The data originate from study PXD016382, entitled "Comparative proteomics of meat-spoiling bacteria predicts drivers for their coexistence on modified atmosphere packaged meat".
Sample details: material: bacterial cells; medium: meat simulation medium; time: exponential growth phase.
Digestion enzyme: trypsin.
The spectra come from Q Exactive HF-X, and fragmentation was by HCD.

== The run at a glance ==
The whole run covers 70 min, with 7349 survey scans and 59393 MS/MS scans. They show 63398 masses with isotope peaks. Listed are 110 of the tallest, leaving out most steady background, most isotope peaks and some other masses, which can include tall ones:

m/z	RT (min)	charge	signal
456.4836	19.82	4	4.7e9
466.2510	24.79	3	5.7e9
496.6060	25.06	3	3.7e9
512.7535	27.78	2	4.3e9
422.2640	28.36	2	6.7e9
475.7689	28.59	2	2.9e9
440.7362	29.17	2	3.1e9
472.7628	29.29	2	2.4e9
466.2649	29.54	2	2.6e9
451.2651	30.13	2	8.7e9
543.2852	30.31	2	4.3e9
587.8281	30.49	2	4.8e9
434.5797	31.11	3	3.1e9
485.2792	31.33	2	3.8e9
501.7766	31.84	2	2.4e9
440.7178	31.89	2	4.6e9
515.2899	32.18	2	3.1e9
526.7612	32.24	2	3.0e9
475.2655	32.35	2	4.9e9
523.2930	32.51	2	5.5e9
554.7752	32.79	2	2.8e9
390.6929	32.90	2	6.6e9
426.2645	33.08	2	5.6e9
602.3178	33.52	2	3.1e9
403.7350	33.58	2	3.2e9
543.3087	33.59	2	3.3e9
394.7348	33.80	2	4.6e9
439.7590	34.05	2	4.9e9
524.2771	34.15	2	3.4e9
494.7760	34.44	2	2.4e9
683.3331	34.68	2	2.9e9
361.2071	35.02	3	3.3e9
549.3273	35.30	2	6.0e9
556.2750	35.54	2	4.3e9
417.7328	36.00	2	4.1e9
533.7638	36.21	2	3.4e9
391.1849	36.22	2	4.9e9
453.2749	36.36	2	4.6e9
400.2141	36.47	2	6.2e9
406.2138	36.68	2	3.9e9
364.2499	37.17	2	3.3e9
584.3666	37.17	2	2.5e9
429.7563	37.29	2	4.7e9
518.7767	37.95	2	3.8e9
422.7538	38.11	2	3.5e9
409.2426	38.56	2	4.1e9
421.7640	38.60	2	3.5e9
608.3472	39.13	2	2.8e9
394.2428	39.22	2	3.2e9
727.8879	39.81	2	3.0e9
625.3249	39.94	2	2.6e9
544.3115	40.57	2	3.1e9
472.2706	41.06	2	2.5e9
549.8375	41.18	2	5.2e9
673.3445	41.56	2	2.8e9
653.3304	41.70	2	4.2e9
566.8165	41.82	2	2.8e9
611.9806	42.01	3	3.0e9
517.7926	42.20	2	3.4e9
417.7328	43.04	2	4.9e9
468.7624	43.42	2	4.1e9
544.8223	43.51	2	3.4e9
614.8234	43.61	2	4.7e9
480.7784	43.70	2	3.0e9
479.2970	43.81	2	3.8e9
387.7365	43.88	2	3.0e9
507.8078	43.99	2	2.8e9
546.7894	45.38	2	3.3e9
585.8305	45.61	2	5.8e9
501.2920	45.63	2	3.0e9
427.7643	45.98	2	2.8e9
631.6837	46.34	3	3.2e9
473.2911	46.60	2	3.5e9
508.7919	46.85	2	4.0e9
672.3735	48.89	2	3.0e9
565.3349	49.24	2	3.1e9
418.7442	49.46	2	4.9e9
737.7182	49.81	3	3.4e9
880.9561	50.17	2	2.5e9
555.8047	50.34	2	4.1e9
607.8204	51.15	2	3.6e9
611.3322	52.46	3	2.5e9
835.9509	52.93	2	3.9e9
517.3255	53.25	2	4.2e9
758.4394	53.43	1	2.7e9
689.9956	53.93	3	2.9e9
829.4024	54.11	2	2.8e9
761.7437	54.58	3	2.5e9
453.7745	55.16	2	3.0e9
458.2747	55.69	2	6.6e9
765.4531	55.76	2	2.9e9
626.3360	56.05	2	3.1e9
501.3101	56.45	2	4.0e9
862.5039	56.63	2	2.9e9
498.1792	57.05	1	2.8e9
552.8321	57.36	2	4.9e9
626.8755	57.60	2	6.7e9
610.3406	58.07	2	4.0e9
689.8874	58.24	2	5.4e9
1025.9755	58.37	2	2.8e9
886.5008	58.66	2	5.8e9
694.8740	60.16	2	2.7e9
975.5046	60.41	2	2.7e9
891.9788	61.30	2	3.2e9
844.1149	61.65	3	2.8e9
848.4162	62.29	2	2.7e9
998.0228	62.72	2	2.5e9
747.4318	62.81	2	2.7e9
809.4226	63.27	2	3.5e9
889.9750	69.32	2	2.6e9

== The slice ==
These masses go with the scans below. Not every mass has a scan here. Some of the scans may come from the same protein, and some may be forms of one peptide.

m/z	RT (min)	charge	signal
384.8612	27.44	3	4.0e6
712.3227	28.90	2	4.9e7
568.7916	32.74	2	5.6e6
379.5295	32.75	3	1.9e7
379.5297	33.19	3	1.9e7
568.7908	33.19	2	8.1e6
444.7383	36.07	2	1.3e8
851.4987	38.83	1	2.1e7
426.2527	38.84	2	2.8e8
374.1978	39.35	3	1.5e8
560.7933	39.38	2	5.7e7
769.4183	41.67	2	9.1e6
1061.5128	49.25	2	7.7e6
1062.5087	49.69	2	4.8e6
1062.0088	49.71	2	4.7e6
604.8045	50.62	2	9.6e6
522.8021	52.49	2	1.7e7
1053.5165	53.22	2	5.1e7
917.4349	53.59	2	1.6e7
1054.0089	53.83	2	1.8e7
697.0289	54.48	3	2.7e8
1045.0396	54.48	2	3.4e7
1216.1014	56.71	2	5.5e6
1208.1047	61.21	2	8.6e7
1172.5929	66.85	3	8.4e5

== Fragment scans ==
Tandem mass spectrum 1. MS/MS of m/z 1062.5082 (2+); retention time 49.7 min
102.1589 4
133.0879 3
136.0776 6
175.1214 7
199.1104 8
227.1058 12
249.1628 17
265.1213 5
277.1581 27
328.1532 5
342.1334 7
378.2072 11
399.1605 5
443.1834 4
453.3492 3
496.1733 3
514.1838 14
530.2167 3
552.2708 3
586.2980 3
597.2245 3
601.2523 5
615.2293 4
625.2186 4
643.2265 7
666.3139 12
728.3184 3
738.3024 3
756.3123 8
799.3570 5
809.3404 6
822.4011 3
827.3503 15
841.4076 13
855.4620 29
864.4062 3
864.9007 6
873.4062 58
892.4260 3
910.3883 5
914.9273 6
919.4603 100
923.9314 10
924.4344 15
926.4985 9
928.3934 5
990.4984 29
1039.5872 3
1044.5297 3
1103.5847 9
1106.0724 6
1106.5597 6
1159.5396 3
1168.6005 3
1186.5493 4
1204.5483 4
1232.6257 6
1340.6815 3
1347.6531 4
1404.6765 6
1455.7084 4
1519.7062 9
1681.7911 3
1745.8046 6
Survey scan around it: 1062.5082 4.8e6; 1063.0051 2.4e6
Call: IYTPEN(deam)GDELAPGVNMM(ox)VR at M+1
P(correct): 0.90
From: DNA-directed RNA polymerase subunit beta (rpoB, A0A9Q3SW08)
Identified fragments:
y1: 175.1214
y4: 552.2708
y5: 666.3139
y7: 822.4011
y8: 919.4603
y9: 990.4984
y10: 1103.5847
y11: 1232.6257
y12: 1347.6531
y13: 1404.6765
y14: 1519.7062
y16: 1745.8046
y16++: 873.4062
y17++: 923.9314
b2: 277.1581
b3: 378.2072
b11: 1204.5483
y8-CH4SO: 855.4620
y9-CH4SO: 926.4985
y10-CH4SO: 1039.5872
y13-CH4SO: 1340.6815
y14-CH4SO: 1455.7084
y16-CH4SO++: 841.4076
y16-H2O++: 864.4062
y16-NH3++: 864.9007
y17-H2O++: 914.9273
b5-H2O: 586.2980
b11-H2O: 1186.5493
a2: 249.1628
TP internal: 199.1104
PE internal: 227.1058
YT internal: 265.1213
TPE internal: 328.1532
PEN(deam) internal: 342.1334
TPEN(deam) internal: 443.1834
PEN(deam)GD internal: 514.1838
PEN(deam)GDE internal: 643.2265
imm(Y): 136.0776
y17++ M+1: 924.4344

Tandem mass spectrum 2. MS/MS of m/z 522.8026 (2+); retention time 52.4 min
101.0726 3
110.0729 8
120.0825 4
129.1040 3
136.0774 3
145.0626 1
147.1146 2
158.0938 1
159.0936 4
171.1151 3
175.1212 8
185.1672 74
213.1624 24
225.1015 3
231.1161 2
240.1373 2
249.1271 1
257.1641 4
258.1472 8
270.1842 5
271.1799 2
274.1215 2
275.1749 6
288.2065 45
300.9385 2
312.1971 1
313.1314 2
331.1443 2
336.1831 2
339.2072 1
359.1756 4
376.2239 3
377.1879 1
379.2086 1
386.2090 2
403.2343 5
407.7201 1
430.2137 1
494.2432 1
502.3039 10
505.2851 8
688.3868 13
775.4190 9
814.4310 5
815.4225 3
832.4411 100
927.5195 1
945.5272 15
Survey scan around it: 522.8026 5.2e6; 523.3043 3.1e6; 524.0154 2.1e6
Call: VLGSWVDLR
P(correct): 0.99
From: dTDP-4-dehydrorhamnose 3,5-epimerase family protein (KII88_01330, A0AB35FXE1)
Identified fragments:
y1: 175.1212
y2: 288.2065
y3: 403.2343
y4: 502.3039
y5: 688.3868
y6: 775.4190
y7: 832.4411
y8: 945.5272
b2: 213.1624
b3: 270.1842
y1-NH3: 158.0938
y2-NH3: 271.1799
y3-NH3: 386.2090
y5-NH3++: 336.1831
y6-H2O++: 379.2086
y7-H2O: 814.4310
y7-H2O++: 407.7201
y8-H2O: 927.5195
b4-H2O: 339.2072
a2: 185.1672
GS internal: 145.0626
LG internal: 171.1151
LGS-H2O internal: 240.1373
LGS internal: 258.1472
SW internal: 274.1215
GSW-H2O internal: 313.1314
GSW internal: 331.1443
GSWV internal: 430.2137
imm(W): 159.0936

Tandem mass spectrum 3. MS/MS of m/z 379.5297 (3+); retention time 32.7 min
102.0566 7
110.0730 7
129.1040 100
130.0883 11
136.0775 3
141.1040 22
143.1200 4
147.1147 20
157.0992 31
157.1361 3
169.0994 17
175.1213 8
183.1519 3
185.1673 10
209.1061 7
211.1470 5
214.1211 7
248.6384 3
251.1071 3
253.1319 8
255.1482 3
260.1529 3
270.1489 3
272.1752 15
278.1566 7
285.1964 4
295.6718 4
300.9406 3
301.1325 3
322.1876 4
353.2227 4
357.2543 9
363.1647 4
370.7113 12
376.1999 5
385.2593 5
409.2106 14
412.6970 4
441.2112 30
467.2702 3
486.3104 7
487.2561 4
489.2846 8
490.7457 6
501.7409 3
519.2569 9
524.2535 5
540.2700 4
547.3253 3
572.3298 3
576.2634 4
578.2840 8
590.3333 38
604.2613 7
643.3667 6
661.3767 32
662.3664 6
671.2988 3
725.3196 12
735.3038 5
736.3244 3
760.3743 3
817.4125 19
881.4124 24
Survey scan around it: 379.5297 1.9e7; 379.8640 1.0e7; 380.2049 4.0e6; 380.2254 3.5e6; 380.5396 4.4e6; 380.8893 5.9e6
Call: VGVGVM(ox)HYMK
P(correct): 0.99
From: DNA-directed RNA polymerase subunit beta (rpoB, A0A9Q3SW08)
Identified fragments:
y1: 147.1147
y2: 278.1566
y4: 578.2840
y5: 725.3196
y5++: 363.1647
y6++: 412.6970
y7: 881.4124
y7++: 441.2112
y8++: 490.7457
y9++: 519.2569
b2: 157.0992
y1-NH3: 130.0883
y7-CH4SO++: 409.2106
y9-CH4SO++: 487.2561
a2: 129.1040
GVG internal: 214.1211
HY internal: 301.1325
imm(H): 110.0730
imm(Y): 136.0775
Probably mixed in: HALSDETLPR, 3+, precursor 380.20. Ions: y1 175.1213, b2 209.1061, y2 272.1752, y3 385.2593, y4 486.3104, b5 524.2535, y7 817.4125

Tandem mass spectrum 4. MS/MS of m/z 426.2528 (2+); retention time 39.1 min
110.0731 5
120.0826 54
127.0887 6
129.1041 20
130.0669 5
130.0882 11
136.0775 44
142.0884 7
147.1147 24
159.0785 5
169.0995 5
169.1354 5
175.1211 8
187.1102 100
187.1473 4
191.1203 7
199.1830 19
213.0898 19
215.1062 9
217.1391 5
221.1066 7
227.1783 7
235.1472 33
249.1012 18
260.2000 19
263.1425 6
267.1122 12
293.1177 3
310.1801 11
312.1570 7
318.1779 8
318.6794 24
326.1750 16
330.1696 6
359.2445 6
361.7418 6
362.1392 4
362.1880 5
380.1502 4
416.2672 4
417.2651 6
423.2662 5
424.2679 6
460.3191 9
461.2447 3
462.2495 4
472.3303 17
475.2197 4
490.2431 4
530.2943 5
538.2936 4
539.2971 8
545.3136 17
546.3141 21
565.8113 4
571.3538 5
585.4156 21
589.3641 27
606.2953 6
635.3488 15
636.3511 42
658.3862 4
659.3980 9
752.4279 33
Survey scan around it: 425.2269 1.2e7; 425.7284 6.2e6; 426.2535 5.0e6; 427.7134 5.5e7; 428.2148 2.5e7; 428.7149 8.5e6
Call: VYESIIK
P(correct): 0.98
From: DNA-directed RNA polymerase subunit beta (rpoB, A0A9Q3SW08)
Identified fragments:
y1: 147.1147
y2: 260.2000
y4: 460.3191
y5: 589.3641
y6: 752.4279
b2: 263.1425
y1-H2O: 129.1041
y1-NH3: 130.0882
y5-H2O: 571.3538
a2: 235.1472
ESI-H2O internal: 312.1570
ESI internal: 330.1696
YES-H2O internal: 362.1392
YES internal: 380.1502
imm(Y): 136.0775

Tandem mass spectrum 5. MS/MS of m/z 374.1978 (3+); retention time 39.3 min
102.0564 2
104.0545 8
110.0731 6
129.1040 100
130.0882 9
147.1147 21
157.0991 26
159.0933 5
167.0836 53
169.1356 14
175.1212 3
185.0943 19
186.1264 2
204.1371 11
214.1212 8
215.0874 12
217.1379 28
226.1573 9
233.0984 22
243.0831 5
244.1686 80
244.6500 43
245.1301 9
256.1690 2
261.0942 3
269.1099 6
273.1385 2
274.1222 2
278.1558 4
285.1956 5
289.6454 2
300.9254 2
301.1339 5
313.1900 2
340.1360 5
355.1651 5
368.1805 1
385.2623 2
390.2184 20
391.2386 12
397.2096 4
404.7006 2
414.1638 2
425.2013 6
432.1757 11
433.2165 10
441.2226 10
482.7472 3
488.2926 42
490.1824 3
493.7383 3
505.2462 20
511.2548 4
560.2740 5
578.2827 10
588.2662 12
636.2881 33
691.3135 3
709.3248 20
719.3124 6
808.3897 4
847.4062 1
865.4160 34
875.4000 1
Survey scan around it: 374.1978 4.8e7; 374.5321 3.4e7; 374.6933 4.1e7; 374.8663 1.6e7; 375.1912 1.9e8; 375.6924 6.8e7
Against scan 3, this peptide measures about 16.00 Da lighter. Recurring here: scan 3's b2, y1, y2 and y4. Shifted by that mass, divided by the ion's charge: scan 3's y5 to 709.3248, y5++ to 355.1651, y6++ to 404.7006, y7 to 865.4160, y7++ to 433.2165.
Call: VGVGVMHYMK
P(correct): 0.99
From: DNA-directed RNA polymerase subunit beta (rpoB, A0A9Q3SW08)
Identified fragments:
y1: 147.1147
y2: 278.1558
y3: 441.2226
y4: 578.2827
y4++: 289.6454
y5: 709.3248
y5++: 355.1651
y6: 808.3897
y6++: 404.7006
y7: 865.4160
y7++: 433.2165
y8++: 482.7472
y9++: 511.2548
b2: 157.0991
b3: 256.1690
b4: 313.1900
y1-NH3: 130.0882
y4-H2O: 560.2740
a2: 129.1040
a4: 285.1956
GVG internal: 214.1212
VMH internal: 368.1805
GVMH internal: 425.2013
MHY internal: 432.1757
imm(M): 104.0545
imm(H): 110.0731

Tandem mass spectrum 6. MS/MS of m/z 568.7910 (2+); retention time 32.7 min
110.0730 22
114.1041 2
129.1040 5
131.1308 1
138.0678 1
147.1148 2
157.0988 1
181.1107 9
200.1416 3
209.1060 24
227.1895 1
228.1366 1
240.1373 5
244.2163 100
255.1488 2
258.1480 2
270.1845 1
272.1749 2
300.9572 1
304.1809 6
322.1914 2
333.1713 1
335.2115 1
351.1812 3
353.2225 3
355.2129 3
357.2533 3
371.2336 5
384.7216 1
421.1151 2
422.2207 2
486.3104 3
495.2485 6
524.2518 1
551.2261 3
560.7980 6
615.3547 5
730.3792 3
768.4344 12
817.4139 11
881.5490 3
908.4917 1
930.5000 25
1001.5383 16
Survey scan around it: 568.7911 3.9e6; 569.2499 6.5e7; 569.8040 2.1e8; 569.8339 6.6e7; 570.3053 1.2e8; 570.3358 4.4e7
Call: VGVGVMHYM(ox)K
P(correct): 0.45
Also possible: VGVGVM(ox)HYMK (confidence 0.45)
From: DNA-directed RNA polymerase subunit beta (rpoB, A0A9Q3SW08)
Identified fragments, assuming the first:
y1: 147.1148
b2: 157.0988
b8++: 422.2207
a2: 129.1040
imm(H): 110.0730

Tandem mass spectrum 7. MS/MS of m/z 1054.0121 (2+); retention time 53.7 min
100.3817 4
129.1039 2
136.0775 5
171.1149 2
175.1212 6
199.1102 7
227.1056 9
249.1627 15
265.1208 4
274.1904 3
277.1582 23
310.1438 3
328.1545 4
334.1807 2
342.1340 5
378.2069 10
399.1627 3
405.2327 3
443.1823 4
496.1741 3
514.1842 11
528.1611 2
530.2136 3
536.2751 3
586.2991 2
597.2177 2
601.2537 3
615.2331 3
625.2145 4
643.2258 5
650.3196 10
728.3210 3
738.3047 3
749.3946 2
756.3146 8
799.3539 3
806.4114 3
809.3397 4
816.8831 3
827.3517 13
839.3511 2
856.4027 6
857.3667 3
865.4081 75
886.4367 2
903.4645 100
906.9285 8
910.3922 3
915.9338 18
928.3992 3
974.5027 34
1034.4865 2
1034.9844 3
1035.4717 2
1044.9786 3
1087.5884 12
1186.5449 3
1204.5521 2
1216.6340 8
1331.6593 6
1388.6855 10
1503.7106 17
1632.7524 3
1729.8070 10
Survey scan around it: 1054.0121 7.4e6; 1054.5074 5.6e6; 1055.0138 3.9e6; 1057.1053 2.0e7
Call: IYTPEN(deam)GDELAPGVNMMVR
P(correct): 0.99
From: DNA-directed RNA polymerase subunit beta (rpoB, A0A9Q3SW08)
Identified fragments:
y1: 175.1212
y2: 274.1904
y3: 405.2327
y4: 536.2751
y5: 650.3196
y6: 749.3946
y7: 806.4114
y8: 903.4645
y9: 974.5027
y10: 1087.5884
y11: 1216.6340
y12: 1331.6593
y13: 1388.6855
y14: 1503.7106
y15: 1632.7524
y15++: 816.8831
y16: 1729.8070
y16++: 865.4081
y17++: 915.9338
b2: 277.1582
b3: 378.2069
b11: 1204.5521
y8-NH3: 886.4367
y16-H2O++: 856.4027
y17-H2O++: 906.9285
b5-H2O: 586.2991
b11-H2O: 1186.5449
a2: 249.1627
TP-CO internal: 171.1149
TP internal: 199.1102
PE internal: 227.1056
YT internal: 265.1208
TPE-H2O internal: 310.1438
TPE internal: 328.1545
PEN(deam) internal: 342.1340
TPEN(deam) internal: 443.1823
PEN(deam)GD internal: 514.1842
PEN(deam)GDE internal: 643.2258
imm(Y): 136.0775

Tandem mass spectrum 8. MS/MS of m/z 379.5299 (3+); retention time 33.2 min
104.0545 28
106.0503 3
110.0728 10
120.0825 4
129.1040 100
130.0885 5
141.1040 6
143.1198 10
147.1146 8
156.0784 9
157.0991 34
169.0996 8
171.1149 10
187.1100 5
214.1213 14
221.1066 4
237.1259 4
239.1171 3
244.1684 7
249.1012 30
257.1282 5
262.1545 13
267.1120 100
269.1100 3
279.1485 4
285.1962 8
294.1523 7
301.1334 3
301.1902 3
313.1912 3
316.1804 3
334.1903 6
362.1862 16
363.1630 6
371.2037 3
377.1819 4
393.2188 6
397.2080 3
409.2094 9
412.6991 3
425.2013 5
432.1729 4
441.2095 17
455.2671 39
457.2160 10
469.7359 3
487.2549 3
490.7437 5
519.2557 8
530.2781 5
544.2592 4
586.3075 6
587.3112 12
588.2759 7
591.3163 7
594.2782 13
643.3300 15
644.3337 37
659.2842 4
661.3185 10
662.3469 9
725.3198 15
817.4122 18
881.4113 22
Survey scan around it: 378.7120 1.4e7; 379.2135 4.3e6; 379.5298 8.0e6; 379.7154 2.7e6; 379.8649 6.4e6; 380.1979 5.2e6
The same precursor as scan 3 and at about the same time. A modification may sit on another residue here, which would move the fragments between the two sites. Shared peaks include scan 3's y1, y5, y5++, y6++, y7, y7++, y8++ and y9++.
Call: VGVGVMHYM(ox)K
P(correct): 0.99
From: DNA-directed RNA polymerase subunit beta (rpoB, A0A9Q3SW08)
Identified fragments:
y1: 147.1146
y2: 294.1523
y3: 457.2160
y4: 594.2782
y5: 725.3198
y5++: 363.1630
y6++: 412.6991
y7: 881.4113
y7++: 441.2095
y8++: 490.7437
y9++: 519.2557
b2: 157.0991
b4: 313.1912
y1-NH3: 130.0885
y3-CH4SO: 393.2188
y4-CH4SO: 530.2781
y5-CH4SO: 661.3185
y7-CH4SO: 817.4122
y7-CH4SO++: 409.2094
y9-CH4SO++: 487.2549
b7-H2O: 662.3469
a2: 129.1040
a4: 285.1962
GVG internal: 214.1213
GVMH internal: 425.2013
MHY internal: 432.1729
imm(M): 104.0545
imm(H): 110.0728

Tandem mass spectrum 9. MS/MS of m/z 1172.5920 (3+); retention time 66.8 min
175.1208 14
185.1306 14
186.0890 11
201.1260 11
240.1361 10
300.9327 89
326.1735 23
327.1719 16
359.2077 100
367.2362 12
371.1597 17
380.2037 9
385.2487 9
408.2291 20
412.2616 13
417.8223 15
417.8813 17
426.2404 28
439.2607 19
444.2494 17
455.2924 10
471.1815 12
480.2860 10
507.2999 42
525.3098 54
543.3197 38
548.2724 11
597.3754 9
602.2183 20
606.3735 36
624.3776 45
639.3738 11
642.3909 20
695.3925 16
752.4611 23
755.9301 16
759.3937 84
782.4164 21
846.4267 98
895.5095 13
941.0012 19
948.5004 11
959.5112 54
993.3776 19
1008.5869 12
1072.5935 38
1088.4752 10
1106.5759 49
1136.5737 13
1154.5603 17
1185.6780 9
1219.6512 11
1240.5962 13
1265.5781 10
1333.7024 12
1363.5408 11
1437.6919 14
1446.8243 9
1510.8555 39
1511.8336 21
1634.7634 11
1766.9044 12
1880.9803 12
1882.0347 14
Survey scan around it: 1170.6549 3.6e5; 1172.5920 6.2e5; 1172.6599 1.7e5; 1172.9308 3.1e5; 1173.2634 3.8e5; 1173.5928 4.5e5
Call: GTVSVVVPEEDMPYMPDGTPIDILLSPM(ox)GVPSR at M+1
P(correct): 0.90
From: DNA-directed RNA polymerase subunit beta (rpoB, A0A9Q3SW08)
Identified fragments:
y1: 175.1208
y3: 359.2077
y7: 759.3937
y7++: 380.2037
y8: 846.4267
y9: 959.5112
y10: 1072.5935
y11: 1185.6780
y14: 1510.8555
y14++: 755.9301
y18: 1880.9803
y18++: 941.0012
y21++: 1136.5737
b5: 444.2494
b6: 543.3197
b7: 642.3909
b15: 1634.7634
y7-CH4SO: 695.3925
y9-CH4SO: 895.5095
y17-NH3: 1766.9044
b3-H2O: 240.1361
b4-H2O: 327.1719
b5-H2O: 426.2404
b6-H2O: 525.3098
b7-H2O: 624.3776
TV internal: 201.1260
VPE internal: 326.1735
PDGT internal: 371.1597
VSVV internal: 385.2487
PIDI internal: 439.2607
IDIL internal: 455.2924
PEEDM internal: 602.2183

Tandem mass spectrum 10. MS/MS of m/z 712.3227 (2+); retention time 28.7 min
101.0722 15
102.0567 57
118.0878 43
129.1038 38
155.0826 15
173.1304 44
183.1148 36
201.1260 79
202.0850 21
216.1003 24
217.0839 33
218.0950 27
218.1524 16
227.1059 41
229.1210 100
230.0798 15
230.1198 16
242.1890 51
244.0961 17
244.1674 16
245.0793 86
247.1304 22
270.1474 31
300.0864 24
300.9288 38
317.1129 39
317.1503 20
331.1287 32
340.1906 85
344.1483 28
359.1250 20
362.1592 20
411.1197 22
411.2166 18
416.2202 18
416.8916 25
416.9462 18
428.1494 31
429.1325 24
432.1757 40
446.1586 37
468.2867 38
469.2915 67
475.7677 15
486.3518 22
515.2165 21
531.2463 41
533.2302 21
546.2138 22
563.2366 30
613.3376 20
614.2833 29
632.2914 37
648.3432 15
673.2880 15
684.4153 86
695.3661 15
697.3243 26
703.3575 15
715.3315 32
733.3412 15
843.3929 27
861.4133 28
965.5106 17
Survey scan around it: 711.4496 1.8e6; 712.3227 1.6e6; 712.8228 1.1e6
Call: VTSQDTTQSNDEV
P(correct): 0.99
From: DNA-directed RNA polymerase subunit beta (rpoB, A0A9Q3SW08)
Identified fragments:
y1: 118.0878
y2: 247.1304
y3: 362.1592
y5: 563.2366
b2: 201.1260
b4: 416.2202
b5: 531.2463
b6: 632.2914
b7: 733.3412
b8: 861.4133
y2-H2O: 229.1210
y3-H2O: 344.1483
y5-NH3: 546.2138
y6-H2O: 673.2880
b2-H2O: 183.1148
b3-H2O: 270.1474
b6-H2O: 614.2833
b7-H2O: 715.3315
b8-H2O: 843.3929
a2: 173.1304
SND internal: 317.1129
TSQ internal: 317.1503
SQD internal: 331.1287
NDE internal: 359.1250
TSQD internal: 432.1757
SNDE internal: 446.1586
imm(Q): 101.0722
imm(E): 102.0567

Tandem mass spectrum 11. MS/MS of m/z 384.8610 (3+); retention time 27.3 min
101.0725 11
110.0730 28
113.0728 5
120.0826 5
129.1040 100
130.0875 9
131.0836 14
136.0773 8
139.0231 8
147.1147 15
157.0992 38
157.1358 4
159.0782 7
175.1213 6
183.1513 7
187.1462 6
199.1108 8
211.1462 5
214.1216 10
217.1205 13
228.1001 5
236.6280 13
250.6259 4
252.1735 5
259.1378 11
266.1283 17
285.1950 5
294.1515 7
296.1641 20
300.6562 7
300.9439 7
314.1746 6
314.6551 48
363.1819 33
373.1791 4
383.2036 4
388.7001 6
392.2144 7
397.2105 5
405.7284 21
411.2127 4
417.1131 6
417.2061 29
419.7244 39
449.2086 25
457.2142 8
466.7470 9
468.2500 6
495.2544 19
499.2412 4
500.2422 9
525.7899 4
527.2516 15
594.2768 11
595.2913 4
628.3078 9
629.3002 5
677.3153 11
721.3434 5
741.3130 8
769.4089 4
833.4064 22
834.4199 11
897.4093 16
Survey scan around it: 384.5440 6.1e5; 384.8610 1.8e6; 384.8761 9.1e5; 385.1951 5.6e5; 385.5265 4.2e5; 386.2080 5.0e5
Relative to scan 8, this peptide measures about 15.99 Da heavier. The peaks in common include scan 8's b2, y1, y2, y3 and y4. Moved by the same mass, divided by the ion's charge: that scan's y5 to 741.3130, y7 to 897.4093, y7++ to 449.2086, y9++ to 527.2516.
Call: VGVGVM(ox)HYM(ox)K
P(correct): 0.99
From: DNA-directed RNA polymerase subunit beta (rpoB, A0A9Q3SW08)
Identified fragments:
y1: 147.1147
y2: 294.1515
y3: 457.2142
y4: 594.2768
y5: 741.3130
y7: 897.4093
y7++: 449.2086
y9++: 527.2516
b2: 157.0992
y1-NH3: 130.0875
y5-CH4SO: 677.3153
y7-CH4SO: 833.4064
y7-CH4SO++: 417.2061
y9-CH4SO++: 495.2544
a2: 129.1040
GVG internal: 214.1216
imm(H): 110.0730
imm(Y): 136.0773

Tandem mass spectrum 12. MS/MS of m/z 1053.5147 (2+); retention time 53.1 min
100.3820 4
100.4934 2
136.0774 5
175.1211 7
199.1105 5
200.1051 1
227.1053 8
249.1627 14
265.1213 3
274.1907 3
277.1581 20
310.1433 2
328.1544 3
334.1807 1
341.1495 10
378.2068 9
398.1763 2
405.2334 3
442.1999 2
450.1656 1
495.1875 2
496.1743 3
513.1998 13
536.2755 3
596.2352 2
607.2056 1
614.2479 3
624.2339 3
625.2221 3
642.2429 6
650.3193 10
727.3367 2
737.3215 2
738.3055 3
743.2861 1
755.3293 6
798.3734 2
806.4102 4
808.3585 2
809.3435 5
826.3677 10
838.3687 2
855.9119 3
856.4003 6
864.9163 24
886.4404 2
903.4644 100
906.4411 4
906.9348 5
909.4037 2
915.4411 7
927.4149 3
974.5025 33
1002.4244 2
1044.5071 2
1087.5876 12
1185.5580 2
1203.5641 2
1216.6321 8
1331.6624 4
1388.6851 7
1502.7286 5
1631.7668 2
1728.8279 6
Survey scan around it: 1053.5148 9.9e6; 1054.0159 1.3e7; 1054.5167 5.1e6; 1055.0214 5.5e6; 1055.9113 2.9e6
Against scan 7, this peptide measures about 0.99 Da lighter. The peaks in common include that scan's y5, y7, y8, y9, y10, y11, y12 and y13. Moved by the same mass, divided by the ion's charge: that scan's b11 to 1203.5641, y14 to 1502.7286, y15 to 1631.7668, y16 to 1728.8279, y16++ to 864.9163.
Call: IYTPENGDELAPGVNMMVR
P(correct): 0.99
From: DNA-directed RNA polymerase subunit beta (rpoB, A0A9Q3SW08)
Identified fragments:
y1: 175.1211
y2: 274.1907
y3: 405.2334
y4: 536.2755
y5: 650.3193
y7: 806.4102
y8: 903.4644
y9: 974.5025
y10: 1087.5876
y11: 1216.6321
y12: 1331.6624
y13: 1388.6851
y14: 1502.7286
y15: 1631.7668
y16: 1728.8279
y16++: 864.9163
y17++: 915.4411
b2: 277.1581
b3: 378.2068
b11: 1203.5641
y8-NH3: 886.4404
y16-H2O++: 855.9119
y16-NH3++: 856.4003
y17-H2O++: 906.4411
y17-NH3++: 906.9348
b9-NH3: 1002.4244
b11-H2O: 1185.5580
a2: 249.1627
precursor-H2O++: 1044.5071
TP internal: 199.1105
PE internal: 227.1053
YT internal: 265.1213
TPE-H2O internal: 310.1433
TPE internal: 328.1544
PEN internal: 341.1495
TPEN internal: 442.1999
PENGD internal: 513.1998
PENGDE internal: 642.2429
imm(Y): 136.0774

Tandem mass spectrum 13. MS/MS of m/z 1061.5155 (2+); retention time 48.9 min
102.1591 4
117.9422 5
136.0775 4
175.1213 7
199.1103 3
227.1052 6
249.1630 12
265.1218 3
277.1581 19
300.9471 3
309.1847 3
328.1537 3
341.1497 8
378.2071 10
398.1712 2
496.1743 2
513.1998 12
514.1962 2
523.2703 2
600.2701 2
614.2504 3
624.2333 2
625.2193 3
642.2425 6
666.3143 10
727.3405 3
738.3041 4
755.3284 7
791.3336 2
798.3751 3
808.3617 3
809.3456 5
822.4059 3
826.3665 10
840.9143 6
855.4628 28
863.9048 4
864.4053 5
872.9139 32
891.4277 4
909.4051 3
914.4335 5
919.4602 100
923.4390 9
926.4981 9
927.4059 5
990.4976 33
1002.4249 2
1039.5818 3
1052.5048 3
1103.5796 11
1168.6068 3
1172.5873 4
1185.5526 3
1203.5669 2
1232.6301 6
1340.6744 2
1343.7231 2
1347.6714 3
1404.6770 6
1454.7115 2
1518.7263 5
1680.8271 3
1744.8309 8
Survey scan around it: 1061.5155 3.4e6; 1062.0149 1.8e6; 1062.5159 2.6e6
Relative to scan 12, this peptide measures about 16.00 Da heavier. Shared peaks include that scan's b2, b3, b11 and y1. Moved by the same mass: scan 12's y5 to 666.3143, y7 to 822.4059, y8 to 919.4602, y9 to 990.4976, y10 to 1103.5796.
Call: IYTPENGDELAPGVNM(ox)MVR
P(correct): 0.50
Also possible: IYTPENGDELAPGVNMM(ox)VR (confidence 0.45)
From: DNA-directed RNA polymerase subunit beta (rpoB, A0A9Q3SW08)
Identified fragments, assuming the first:
y1: 175.1213
y5: 666.3143
y7: 822.4059
y8: 919.4602
y9: 990.4976
y10: 1103.5796
y11: 1232.6301
y13: 1404.6770
y14: 1518.7263
y16: 1744.8309
y16++: 872.9139
y17++: 923.4390
b2: 277.1581
b3: 378.2071
b11: 1203.5669
y8-CH4SO: 855.4628
y9-CH4SO: 926.4981
y10-CH4SO: 1039.5818
y13-CH4SO: 1340.6744
y16-CH4SO: 1680.8271
y16-CH4SO++: 840.9143
y16-H2O++: 863.9048
y16-NH3++: 864.4053
y17-H2O++: 914.4335
b9-NH3: 1002.4249
b11-H2O: 1185.5526
a2: 249.1630
precursor-H2O++: 1052.5048
TP internal: 199.1103
PE internal: 227.1052
YT internal: 265.1218
TPE internal: 328.1537
PEN internal: 341.1497
PENG internal: 398.1712
PENGD internal: 513.1998
PENGDE internal: 642.2425
imm(Y): 136.0775

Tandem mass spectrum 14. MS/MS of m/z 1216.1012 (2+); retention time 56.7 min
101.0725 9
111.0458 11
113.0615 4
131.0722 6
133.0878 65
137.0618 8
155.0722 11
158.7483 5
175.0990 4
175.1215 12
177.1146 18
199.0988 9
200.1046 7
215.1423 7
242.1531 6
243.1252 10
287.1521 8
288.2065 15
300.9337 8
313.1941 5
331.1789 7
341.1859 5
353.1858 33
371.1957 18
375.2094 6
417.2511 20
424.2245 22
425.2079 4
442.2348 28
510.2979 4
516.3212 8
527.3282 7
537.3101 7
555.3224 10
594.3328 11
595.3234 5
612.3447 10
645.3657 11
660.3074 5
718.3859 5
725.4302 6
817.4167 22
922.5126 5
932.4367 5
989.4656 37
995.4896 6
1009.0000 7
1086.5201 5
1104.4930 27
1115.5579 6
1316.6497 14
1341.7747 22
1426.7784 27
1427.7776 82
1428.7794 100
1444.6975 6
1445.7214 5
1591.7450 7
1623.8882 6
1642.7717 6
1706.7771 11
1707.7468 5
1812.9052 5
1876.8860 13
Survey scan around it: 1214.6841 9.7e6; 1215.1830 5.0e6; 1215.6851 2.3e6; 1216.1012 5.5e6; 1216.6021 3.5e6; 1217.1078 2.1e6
Call: ELQALGLDM(ox)QVLDGDGDEVELR
P(correct): 0.99
From: DNA-directed RNA polymerase subunit beta (rpoB, A0A9Q3SW08)
Identified fragments:
y1: 175.1215
y2: 288.2065
y3: 417.2511
y4: 516.3212
y5: 645.3657
y7: 817.4167
y8: 932.4367
y9: 989.4656
y10: 1104.4930
y12: 1316.6497
y13: 1444.6975
y14: 1591.7450
y15: 1706.7771
y17: 1876.8860
y18++: 995.4896
b3: 371.1957
b4: 442.2348
b5: 555.3224
b6: 612.3447
b7: 725.4302
b10: 1115.5579
y15-CH4SO: 1642.7717
y20-NH3++: 1086.5201
b3-H2O: 353.1858
b4-H2O: 424.2245
b4-NH3: 425.2079
b5-H2O: 537.3101
b6-H2O: 594.3328
b6-NH3: 595.3234
a2: 215.1423
a5: 527.3282
QA internal: 200.1046
LQ internal: 242.1531
LQA internal: 313.1941
imm(Q): 101.0725

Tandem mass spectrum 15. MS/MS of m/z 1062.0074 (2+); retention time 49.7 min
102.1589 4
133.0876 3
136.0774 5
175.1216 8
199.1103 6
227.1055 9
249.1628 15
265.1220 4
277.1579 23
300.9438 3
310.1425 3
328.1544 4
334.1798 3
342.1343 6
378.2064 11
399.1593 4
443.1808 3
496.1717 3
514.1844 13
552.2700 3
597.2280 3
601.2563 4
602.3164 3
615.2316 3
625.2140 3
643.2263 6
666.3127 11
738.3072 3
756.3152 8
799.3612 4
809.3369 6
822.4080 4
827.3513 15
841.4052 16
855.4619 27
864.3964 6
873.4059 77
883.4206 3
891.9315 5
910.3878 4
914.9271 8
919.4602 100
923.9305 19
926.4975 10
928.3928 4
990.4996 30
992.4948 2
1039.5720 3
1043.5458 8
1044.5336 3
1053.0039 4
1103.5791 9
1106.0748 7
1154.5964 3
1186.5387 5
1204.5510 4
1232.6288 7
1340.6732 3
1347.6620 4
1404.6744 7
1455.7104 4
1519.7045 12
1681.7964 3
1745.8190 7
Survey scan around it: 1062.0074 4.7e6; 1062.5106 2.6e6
Compared with scan 7, this peptide measures about 15.99 Da heavier. Recurring here: scan 7's b2, b3, b11 and y1. Moved by the same mass: scan 7's y4 to 552.2700, y5 to 666.3127, y7 to 822.4080, y8 to 919.4602, y9 to 990.4996.
Call: IYTPEN(deam)GDELAPGVNM(ox)MVR
P(correct): 0.50
Also possible: IYTPEN(deam)GDELAPGVNMM(ox)VR (confidence 0.50)
From: DNA-directed RNA polymerase subunit beta (rpoB, A0A9Q3SW08)
Identified fragments, assuming the first:
y1: 175.1216
y4: 552.2700
y5: 666.3127
y7: 822.4080
y8: 919.4602
y9: 990.4996
y10: 1103.5791
y11: 1232.6288
y12: 1347.6620
y13: 1404.6744
y14: 1519.7045
y16: 1745.8190
y16++: 873.4059
y17++: 923.9305
b2: 277.1579
b3: 378.2064
b11: 1204.5510
y5-CH4SO: 602.3164
y8-CH4SO: 855.4619
y9-CH4SO: 926.4975
y13-CH4SO: 1340.6732
y14-CH4SO: 1455.7104
y16-CH4SO: 1681.7964
y16-CH4SO++: 841.4052
y16-H2O++: 864.3964
y17-CH4SO++: 891.9315
y17-H2O++: 914.9271
b11-H2O: 1186.5387
a2: 249.1628
precursor-H2O++: 1053.0039
TP internal: 199.1103
PE internal: 227.1055
YT internal: 265.1220
TPE-H2O internal: 310.1425
TPE internal: 328.1544
PEN(deam) internal: 342.1343
TPEN(deam) internal: 443.1808
PEN(deam)GD internal: 514.1844
PEN(deam)GDE internal: 643.2263
imm(Y): 136.0774

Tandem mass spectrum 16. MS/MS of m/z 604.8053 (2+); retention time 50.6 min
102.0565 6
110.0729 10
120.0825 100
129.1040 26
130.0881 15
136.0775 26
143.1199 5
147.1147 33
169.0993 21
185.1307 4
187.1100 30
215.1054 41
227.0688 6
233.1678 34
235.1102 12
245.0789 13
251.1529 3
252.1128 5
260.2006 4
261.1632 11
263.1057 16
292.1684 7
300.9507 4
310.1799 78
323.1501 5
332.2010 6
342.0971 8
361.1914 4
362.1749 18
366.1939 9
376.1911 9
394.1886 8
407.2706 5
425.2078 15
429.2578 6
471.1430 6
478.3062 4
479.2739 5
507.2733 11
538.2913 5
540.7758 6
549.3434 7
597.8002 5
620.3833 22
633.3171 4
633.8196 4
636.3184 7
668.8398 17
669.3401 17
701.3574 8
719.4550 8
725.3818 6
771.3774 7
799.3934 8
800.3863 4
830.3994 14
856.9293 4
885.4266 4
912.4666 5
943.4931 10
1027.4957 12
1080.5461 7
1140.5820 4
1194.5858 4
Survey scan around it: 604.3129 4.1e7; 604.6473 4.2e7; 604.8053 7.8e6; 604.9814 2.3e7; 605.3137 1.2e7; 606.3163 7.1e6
Call: EDDEVAAAFLK at M+1
P(correct): 0.99
From: DNA-directed RNA polymerase subunit beta (rpoB, A0A9Q3SW08)
Identified fragments:
y1: 147.1147
y2: 260.2006
y3: 407.2706
y4: 478.3062
y5: 549.3434
y6: 620.3833
y7: 719.4550
b2: 245.0789
y1-H2O: 129.1040
y1-NH3: 130.0881
b2-H2O: 227.0688
b3-H2O: 342.0971
b4-H2O: 471.1430
a1: 102.0565
AFL internal: 332.2010
AAAF internal: 361.1914
imm(F): 120.0825

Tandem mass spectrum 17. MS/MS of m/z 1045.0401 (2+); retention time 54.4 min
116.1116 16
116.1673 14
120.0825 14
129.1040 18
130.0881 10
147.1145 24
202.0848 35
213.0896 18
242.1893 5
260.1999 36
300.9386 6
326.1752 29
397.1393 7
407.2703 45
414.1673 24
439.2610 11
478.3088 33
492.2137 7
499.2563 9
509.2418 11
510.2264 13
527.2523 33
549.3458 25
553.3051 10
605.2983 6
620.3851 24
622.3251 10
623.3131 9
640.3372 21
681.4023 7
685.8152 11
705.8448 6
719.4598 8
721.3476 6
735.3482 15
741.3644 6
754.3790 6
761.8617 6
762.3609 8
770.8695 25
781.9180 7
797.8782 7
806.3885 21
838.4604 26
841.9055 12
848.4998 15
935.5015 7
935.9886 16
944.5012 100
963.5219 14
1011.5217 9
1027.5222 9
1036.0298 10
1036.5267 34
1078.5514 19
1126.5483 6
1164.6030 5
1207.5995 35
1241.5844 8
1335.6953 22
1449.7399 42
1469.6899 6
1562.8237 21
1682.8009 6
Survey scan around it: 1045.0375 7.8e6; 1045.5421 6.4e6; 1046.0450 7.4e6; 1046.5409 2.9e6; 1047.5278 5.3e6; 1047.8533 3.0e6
Call: SNPDLLNKEDDEVAAAFLK
P(correct): 0.99
From: DNA-directed RNA polymerase subunit beta (rpoB, A0A9Q3SW08)
Identified fragments:
y1: 147.1145
y2: 260.1999
y3: 407.2703
y4: 478.3088
y5: 549.3458
y6: 620.3851
y7: 719.4598
y8: 848.4998
y9: 963.5219
y10: 1078.5514
y11: 1207.5995
y12: 1335.6953
y13: 1449.7399
y14: 1562.8237
y14++: 781.9180
y15++: 838.4604
y17++: 944.5012
b2: 202.0848
b4: 414.1673
b5: 527.2523
b6: 640.3372
b7: 754.3790
b9: 1011.5217
b10: 1126.5483
b11: 1241.5844
b12++: 685.8152
b13: 1469.6899
b13++: 735.3482
b14++: 770.8695
b15++: 806.3885
b16: 1682.8009
b16++: 841.9055
y1-H2O: 129.1040
y1-NH3: 130.0881
y2-H2O: 242.1893
y17-H2O++: 935.5015
y17-NH3++: 935.9886
b4-NH3: 397.1393
b5-H2O: 509.2418
b5-NH3: 510.2264
b6-H2O: 622.3251
b6-NH3: 623.3131
b14-H2O++: 761.8617
b14-NH3++: 762.3609
b15-NH3++: 797.8782
a5: 499.2563
precursor-H2O++: 1036.0298
precursor-NH3++: 1036.5267
PD internal: 213.0896
PDL internal: 326.1752
PDLL internal: 439.2610
PDLLN internal: 553.3051
PDLLNK internal: 681.4023
imm(F): 120.0825

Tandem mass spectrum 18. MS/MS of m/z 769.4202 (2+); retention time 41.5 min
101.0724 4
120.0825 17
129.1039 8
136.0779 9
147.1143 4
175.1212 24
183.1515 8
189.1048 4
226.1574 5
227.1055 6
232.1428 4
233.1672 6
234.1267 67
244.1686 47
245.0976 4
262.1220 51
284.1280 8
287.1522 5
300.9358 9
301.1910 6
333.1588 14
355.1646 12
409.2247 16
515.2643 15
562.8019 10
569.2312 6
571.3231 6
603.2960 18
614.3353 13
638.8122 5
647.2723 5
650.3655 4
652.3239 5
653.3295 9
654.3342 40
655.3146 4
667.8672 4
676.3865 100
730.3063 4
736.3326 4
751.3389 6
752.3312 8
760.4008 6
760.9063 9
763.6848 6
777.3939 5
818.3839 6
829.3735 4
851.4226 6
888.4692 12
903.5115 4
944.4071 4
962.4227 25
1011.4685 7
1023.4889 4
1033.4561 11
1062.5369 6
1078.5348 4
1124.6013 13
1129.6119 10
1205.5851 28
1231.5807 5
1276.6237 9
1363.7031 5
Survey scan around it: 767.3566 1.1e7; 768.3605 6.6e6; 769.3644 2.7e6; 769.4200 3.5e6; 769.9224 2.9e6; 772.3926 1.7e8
Call: GEPIPRPGVPESFR
P(correct): 0.90
From: DNA-directed RNA polymerase subunit beta (rpoB, A0A9Q3SW08)
Identified fragments:
y1: 175.1212
y3: 409.2247
y8: 888.4692
y12++: 676.3865
b3: 284.1280
b6: 650.3655
b9: 903.5115
b11: 1129.6119
y10-NH3: 1124.6013
y10-NH3++: 562.8019
y12-NH3++: 667.8672
precursor-NH3++: 760.9063
imm(F): 120.0825
Probably mixed in: QWM(ox)EEVKEPNDQYVGPEGR, 3+, precursor 769.69. Ions: y2 232.1428, y5 515.2643, y6 614.3353, y7 777.3939, y11 1231.5807

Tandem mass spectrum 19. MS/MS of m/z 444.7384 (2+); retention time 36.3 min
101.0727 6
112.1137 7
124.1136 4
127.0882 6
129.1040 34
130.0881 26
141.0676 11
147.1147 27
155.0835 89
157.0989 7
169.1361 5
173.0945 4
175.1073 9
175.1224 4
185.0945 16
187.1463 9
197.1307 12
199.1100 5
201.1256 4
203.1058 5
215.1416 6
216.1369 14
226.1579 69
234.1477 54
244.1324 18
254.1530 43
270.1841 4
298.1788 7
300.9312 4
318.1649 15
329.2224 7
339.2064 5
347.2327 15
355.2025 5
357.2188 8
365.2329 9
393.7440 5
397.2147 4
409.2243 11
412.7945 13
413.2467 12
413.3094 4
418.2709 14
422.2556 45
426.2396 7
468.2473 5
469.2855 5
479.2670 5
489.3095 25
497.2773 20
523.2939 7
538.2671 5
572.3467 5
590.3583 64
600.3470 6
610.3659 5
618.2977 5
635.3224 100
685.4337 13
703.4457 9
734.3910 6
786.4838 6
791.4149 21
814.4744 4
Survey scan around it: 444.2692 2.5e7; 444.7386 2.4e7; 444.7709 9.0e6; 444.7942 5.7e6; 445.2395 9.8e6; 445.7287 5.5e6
Relative to scan 18, this peptide measures about 649.36 Da lighter. Shared peaks include that scan's y1 and y3. Shifted by that mass: scan 18's b9 to 254.1530 (b3 here).
Call: PGVPESFR
P(correct): 0.99
From: DNA-directed RNA polymerase subunit beta (rpoB, A0A9Q3SW08)
Identified fragments:
y1: 175.1224
y3: 409.2243
y4: 538.2671
y5: 635.3224
y5++: 318.1649
y6: 734.3910
y7: 791.4149
b2: 155.0835
b3: 254.1530
y5-NH3: 618.2977
a2: 127.0882
a3: 226.1579

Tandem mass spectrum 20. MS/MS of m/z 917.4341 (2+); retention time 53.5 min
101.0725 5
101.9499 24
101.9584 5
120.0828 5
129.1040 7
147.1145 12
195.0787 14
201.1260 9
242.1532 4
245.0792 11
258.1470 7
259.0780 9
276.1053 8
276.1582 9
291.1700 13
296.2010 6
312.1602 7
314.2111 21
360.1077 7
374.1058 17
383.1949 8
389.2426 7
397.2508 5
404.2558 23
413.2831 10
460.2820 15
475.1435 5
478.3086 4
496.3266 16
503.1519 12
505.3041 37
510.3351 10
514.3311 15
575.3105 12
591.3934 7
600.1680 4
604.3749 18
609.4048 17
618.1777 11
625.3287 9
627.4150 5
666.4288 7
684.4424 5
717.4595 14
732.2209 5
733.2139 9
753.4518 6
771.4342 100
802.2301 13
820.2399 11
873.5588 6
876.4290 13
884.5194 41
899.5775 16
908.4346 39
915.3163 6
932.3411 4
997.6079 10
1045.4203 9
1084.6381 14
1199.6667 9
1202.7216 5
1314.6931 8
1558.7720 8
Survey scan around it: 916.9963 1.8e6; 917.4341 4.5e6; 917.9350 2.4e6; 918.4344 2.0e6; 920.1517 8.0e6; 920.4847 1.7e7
Call: QM(ox)DEDDSILPVDALEK
P(correct): 0.99
From: DNA-directed RNA polymerase subunit beta (rpoB, A0A9Q3SW08)
Identified fragments:
y1: 147.1145
y2: 276.1582
y3: 389.2426
y4: 460.2820
y5: 575.3105
y7: 771.4342
y8: 884.5194
y9: 997.6079
y10: 1084.6381
y11: 1199.6667
y12: 1314.6931
y14: 1558.7720
b2: 276.1053
y1-H2O: 129.1040
y2-H2O: 258.1470
b2-NH3: 259.0780
b3-NH3: 374.1058
b4-NH3: 503.1519
b5-NH3: 618.1777
b6-H2O: 732.2209
b6-NH3: 733.2139
b7-NH3: 820.2399
b8-H2O: 932.3411
b9-H2O: 1045.4203
a1: 101.0725
precursor-H2O++: 908.4346
SI internal: 201.1260
DE internal: 245.0792
SIL-H2O internal: 296.2010
PVD internal: 312.1602
SIL internal: 314.2111
DED internal: 360.1077
PVDA internal: 383.1949
PVDALE internal: 625.3287

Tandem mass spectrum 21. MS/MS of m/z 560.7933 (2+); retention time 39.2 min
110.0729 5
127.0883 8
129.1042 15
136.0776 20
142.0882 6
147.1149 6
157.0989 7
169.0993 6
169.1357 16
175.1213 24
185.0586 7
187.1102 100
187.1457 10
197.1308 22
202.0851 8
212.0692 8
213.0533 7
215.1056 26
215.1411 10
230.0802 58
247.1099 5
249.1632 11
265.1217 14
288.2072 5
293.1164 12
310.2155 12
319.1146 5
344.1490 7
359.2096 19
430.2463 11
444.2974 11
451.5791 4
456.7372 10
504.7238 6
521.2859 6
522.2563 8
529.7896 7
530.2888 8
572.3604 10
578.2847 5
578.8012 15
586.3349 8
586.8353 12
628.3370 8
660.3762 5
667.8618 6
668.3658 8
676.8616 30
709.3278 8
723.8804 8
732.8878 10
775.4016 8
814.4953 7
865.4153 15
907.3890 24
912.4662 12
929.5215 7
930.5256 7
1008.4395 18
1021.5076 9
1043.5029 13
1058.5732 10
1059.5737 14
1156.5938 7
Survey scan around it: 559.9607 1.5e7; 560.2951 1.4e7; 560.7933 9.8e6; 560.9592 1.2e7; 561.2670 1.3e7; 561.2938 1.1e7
The same neutral mass as scan 5, in a different charge state and at about the same time. The peaks in common include scan 5's b2, y1, y4, y5 and y7.
Call: VGVGVMHYMK
P(correct): 0.90
From: DNA-directed RNA polymerase subunit beta (rpoB, A0A9Q3SW08)
Identified fragments:
y1: 147.1149
y4: 578.2847
y5: 709.3278
y7: 865.4153
y9: 1021.5076
b2: 157.0989
a2: 129.1042
imm(H): 110.0729
imm(Y): 136.0776
Probably mixed in: DVEYIEDNKQGVIR, 3+, precursor 559.96. Ions: y1 175.1213, b2 215.1056, y2 288.2072, b3 344.1490, y4 444.2974, y5 572.3604, y7 814.4953, y9 1058.5732

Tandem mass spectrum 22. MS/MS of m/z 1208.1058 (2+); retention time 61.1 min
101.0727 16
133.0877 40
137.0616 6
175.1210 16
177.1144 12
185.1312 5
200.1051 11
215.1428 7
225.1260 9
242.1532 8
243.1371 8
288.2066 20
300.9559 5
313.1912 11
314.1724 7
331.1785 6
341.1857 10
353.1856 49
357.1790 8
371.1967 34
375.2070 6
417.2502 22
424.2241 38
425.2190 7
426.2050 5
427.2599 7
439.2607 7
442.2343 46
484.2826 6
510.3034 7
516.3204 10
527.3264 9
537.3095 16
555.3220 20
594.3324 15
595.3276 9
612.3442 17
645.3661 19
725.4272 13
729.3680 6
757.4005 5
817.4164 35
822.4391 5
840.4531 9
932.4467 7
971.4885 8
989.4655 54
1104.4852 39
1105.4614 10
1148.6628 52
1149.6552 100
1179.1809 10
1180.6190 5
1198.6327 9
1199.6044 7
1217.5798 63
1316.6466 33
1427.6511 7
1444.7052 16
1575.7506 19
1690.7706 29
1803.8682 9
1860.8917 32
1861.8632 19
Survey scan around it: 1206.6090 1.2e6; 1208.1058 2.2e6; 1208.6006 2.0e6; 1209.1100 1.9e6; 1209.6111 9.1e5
Relative to scan 14, the neutral mass is about 15.99 Da lighter. The peaks in common include that scan's y4, y5, y7, y8, y9, y10, y12 and y13. Shifted by that mass: that scan's y14 to 1575.7506, y15 to 1690.7706, y17 to 1860.8917.
Call: ELQALGLDMQVLDGDGDEVELR
P(correct): 0.99
From: DNA-directed RNA polymerase subunit beta (rpoB, A0A9Q3SW08)
Identified fragments:
y1: 175.1210
y2: 288.2066
y3: 417.2502
y4: 516.3204
y5: 645.3661
y7: 817.4164
y8: 932.4467
y9: 989.4655
y10: 1104.4852
y11: 1217.5798
y12: 1316.6466
y13: 1444.7052
y14: 1575.7506
y15: 1690.7706
y16: 1803.8682
y17: 1860.8917
b2: 243.1371
b3: 371.1967
b4: 442.2343
b5: 555.3220
b6: 612.3442
b7: 725.4272
b8: 840.4531
b9: 971.4885
b11: 1198.6327
b2-H2O: 225.1260
b3-H2O: 353.1856
b4-H2O: 424.2241
b5-H2O: 537.3095
b6-H2O: 594.3324
b8-H2O: 822.4391
b11-H2O: 1180.6190
a2: 215.1428
a5: 527.3264
precursor-NH3++: 1199.6044
AL internal: 185.1312
QA internal: 200.1051
LQ internal: 242.1532
LQA internal: 313.1912
imm(Q): 101.0727

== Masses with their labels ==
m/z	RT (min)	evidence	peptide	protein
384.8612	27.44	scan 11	VGVGVM(ox)HYM(ox)K	rpoB
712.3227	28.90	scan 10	VTSQDTTQSNDEV	rpoB
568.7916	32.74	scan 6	VGVGVMHYM(ox)K (site uncertain)	rpoB
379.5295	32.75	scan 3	VGVGVM(ox)HYMK	rpoB
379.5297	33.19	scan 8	VGVGVMHYM(ox)K	rpoB
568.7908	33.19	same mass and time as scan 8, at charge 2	VGVGVMHYM(ox)K	rpoB
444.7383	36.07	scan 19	PGVPESFR	rpoB
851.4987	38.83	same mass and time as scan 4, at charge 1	VYESIIK	rpoB
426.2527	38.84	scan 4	VYESIIK	rpoB
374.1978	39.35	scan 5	VGVGVMHYMK	rpoB
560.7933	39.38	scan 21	VGVGVMHYMK	rpoB
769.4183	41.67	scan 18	GEPIPRPGVPESFR	rpoB
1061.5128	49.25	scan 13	IYTPENGDELAPGVNM(ox)MVR (site uncertain)	rpoB
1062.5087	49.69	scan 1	IYTPEN(deam)GDELAPGVNMM(ox)VR at M+1	rpoB
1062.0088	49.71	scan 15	IYTPEN(deam)GDELAPGVNM(ox)MVR (site uncertain)	rpoB
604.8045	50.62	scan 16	EDDEVAAAFLK at M+1	rpoB
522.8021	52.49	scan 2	VLGSWVDLR	dTDP-4-dehydrorhamnose 3,5-epimerase family protein (A0AB35FXE1)
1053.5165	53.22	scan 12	IYTPENGDELAPGVNMMVR	rpoB
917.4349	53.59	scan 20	QM(ox)DEDDSILPVDALEK	rpoB
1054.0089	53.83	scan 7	IYTPEN(deam)GDELAPGVNMMVR	rpoB
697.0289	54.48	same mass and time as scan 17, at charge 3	SNPDLLNKEDDEVAAAFLK	rpoB
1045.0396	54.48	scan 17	SNPDLLNKEDDEVAAAFLK	rpoB
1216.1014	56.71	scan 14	ELQALGLDM(ox)QVLDGDGDEVELR	rpoB
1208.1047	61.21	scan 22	ELQALGLDMQVLDGDGDEVELR	rpoB
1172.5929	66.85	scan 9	GTVSVVVPEEDMPYMPDGTPIDILLSPM(ox)GVPSR at M+1	rpoB

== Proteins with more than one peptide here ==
- Scans 1, 3, 4, 5, 6, 7, 8, 9, 10, 11, 12, 13, 14, 15, 16, 17, 18, 19, 20, 21 and 22: 11 peptides of DNA-directed RNA polymerase subunit beta (rpoB, A0A9Q3SW08). These scans cover residues 890-908, 931-963, 1028-1037, 1107-1127, 1132-1169 and 1173-1204 of its 1204 residues.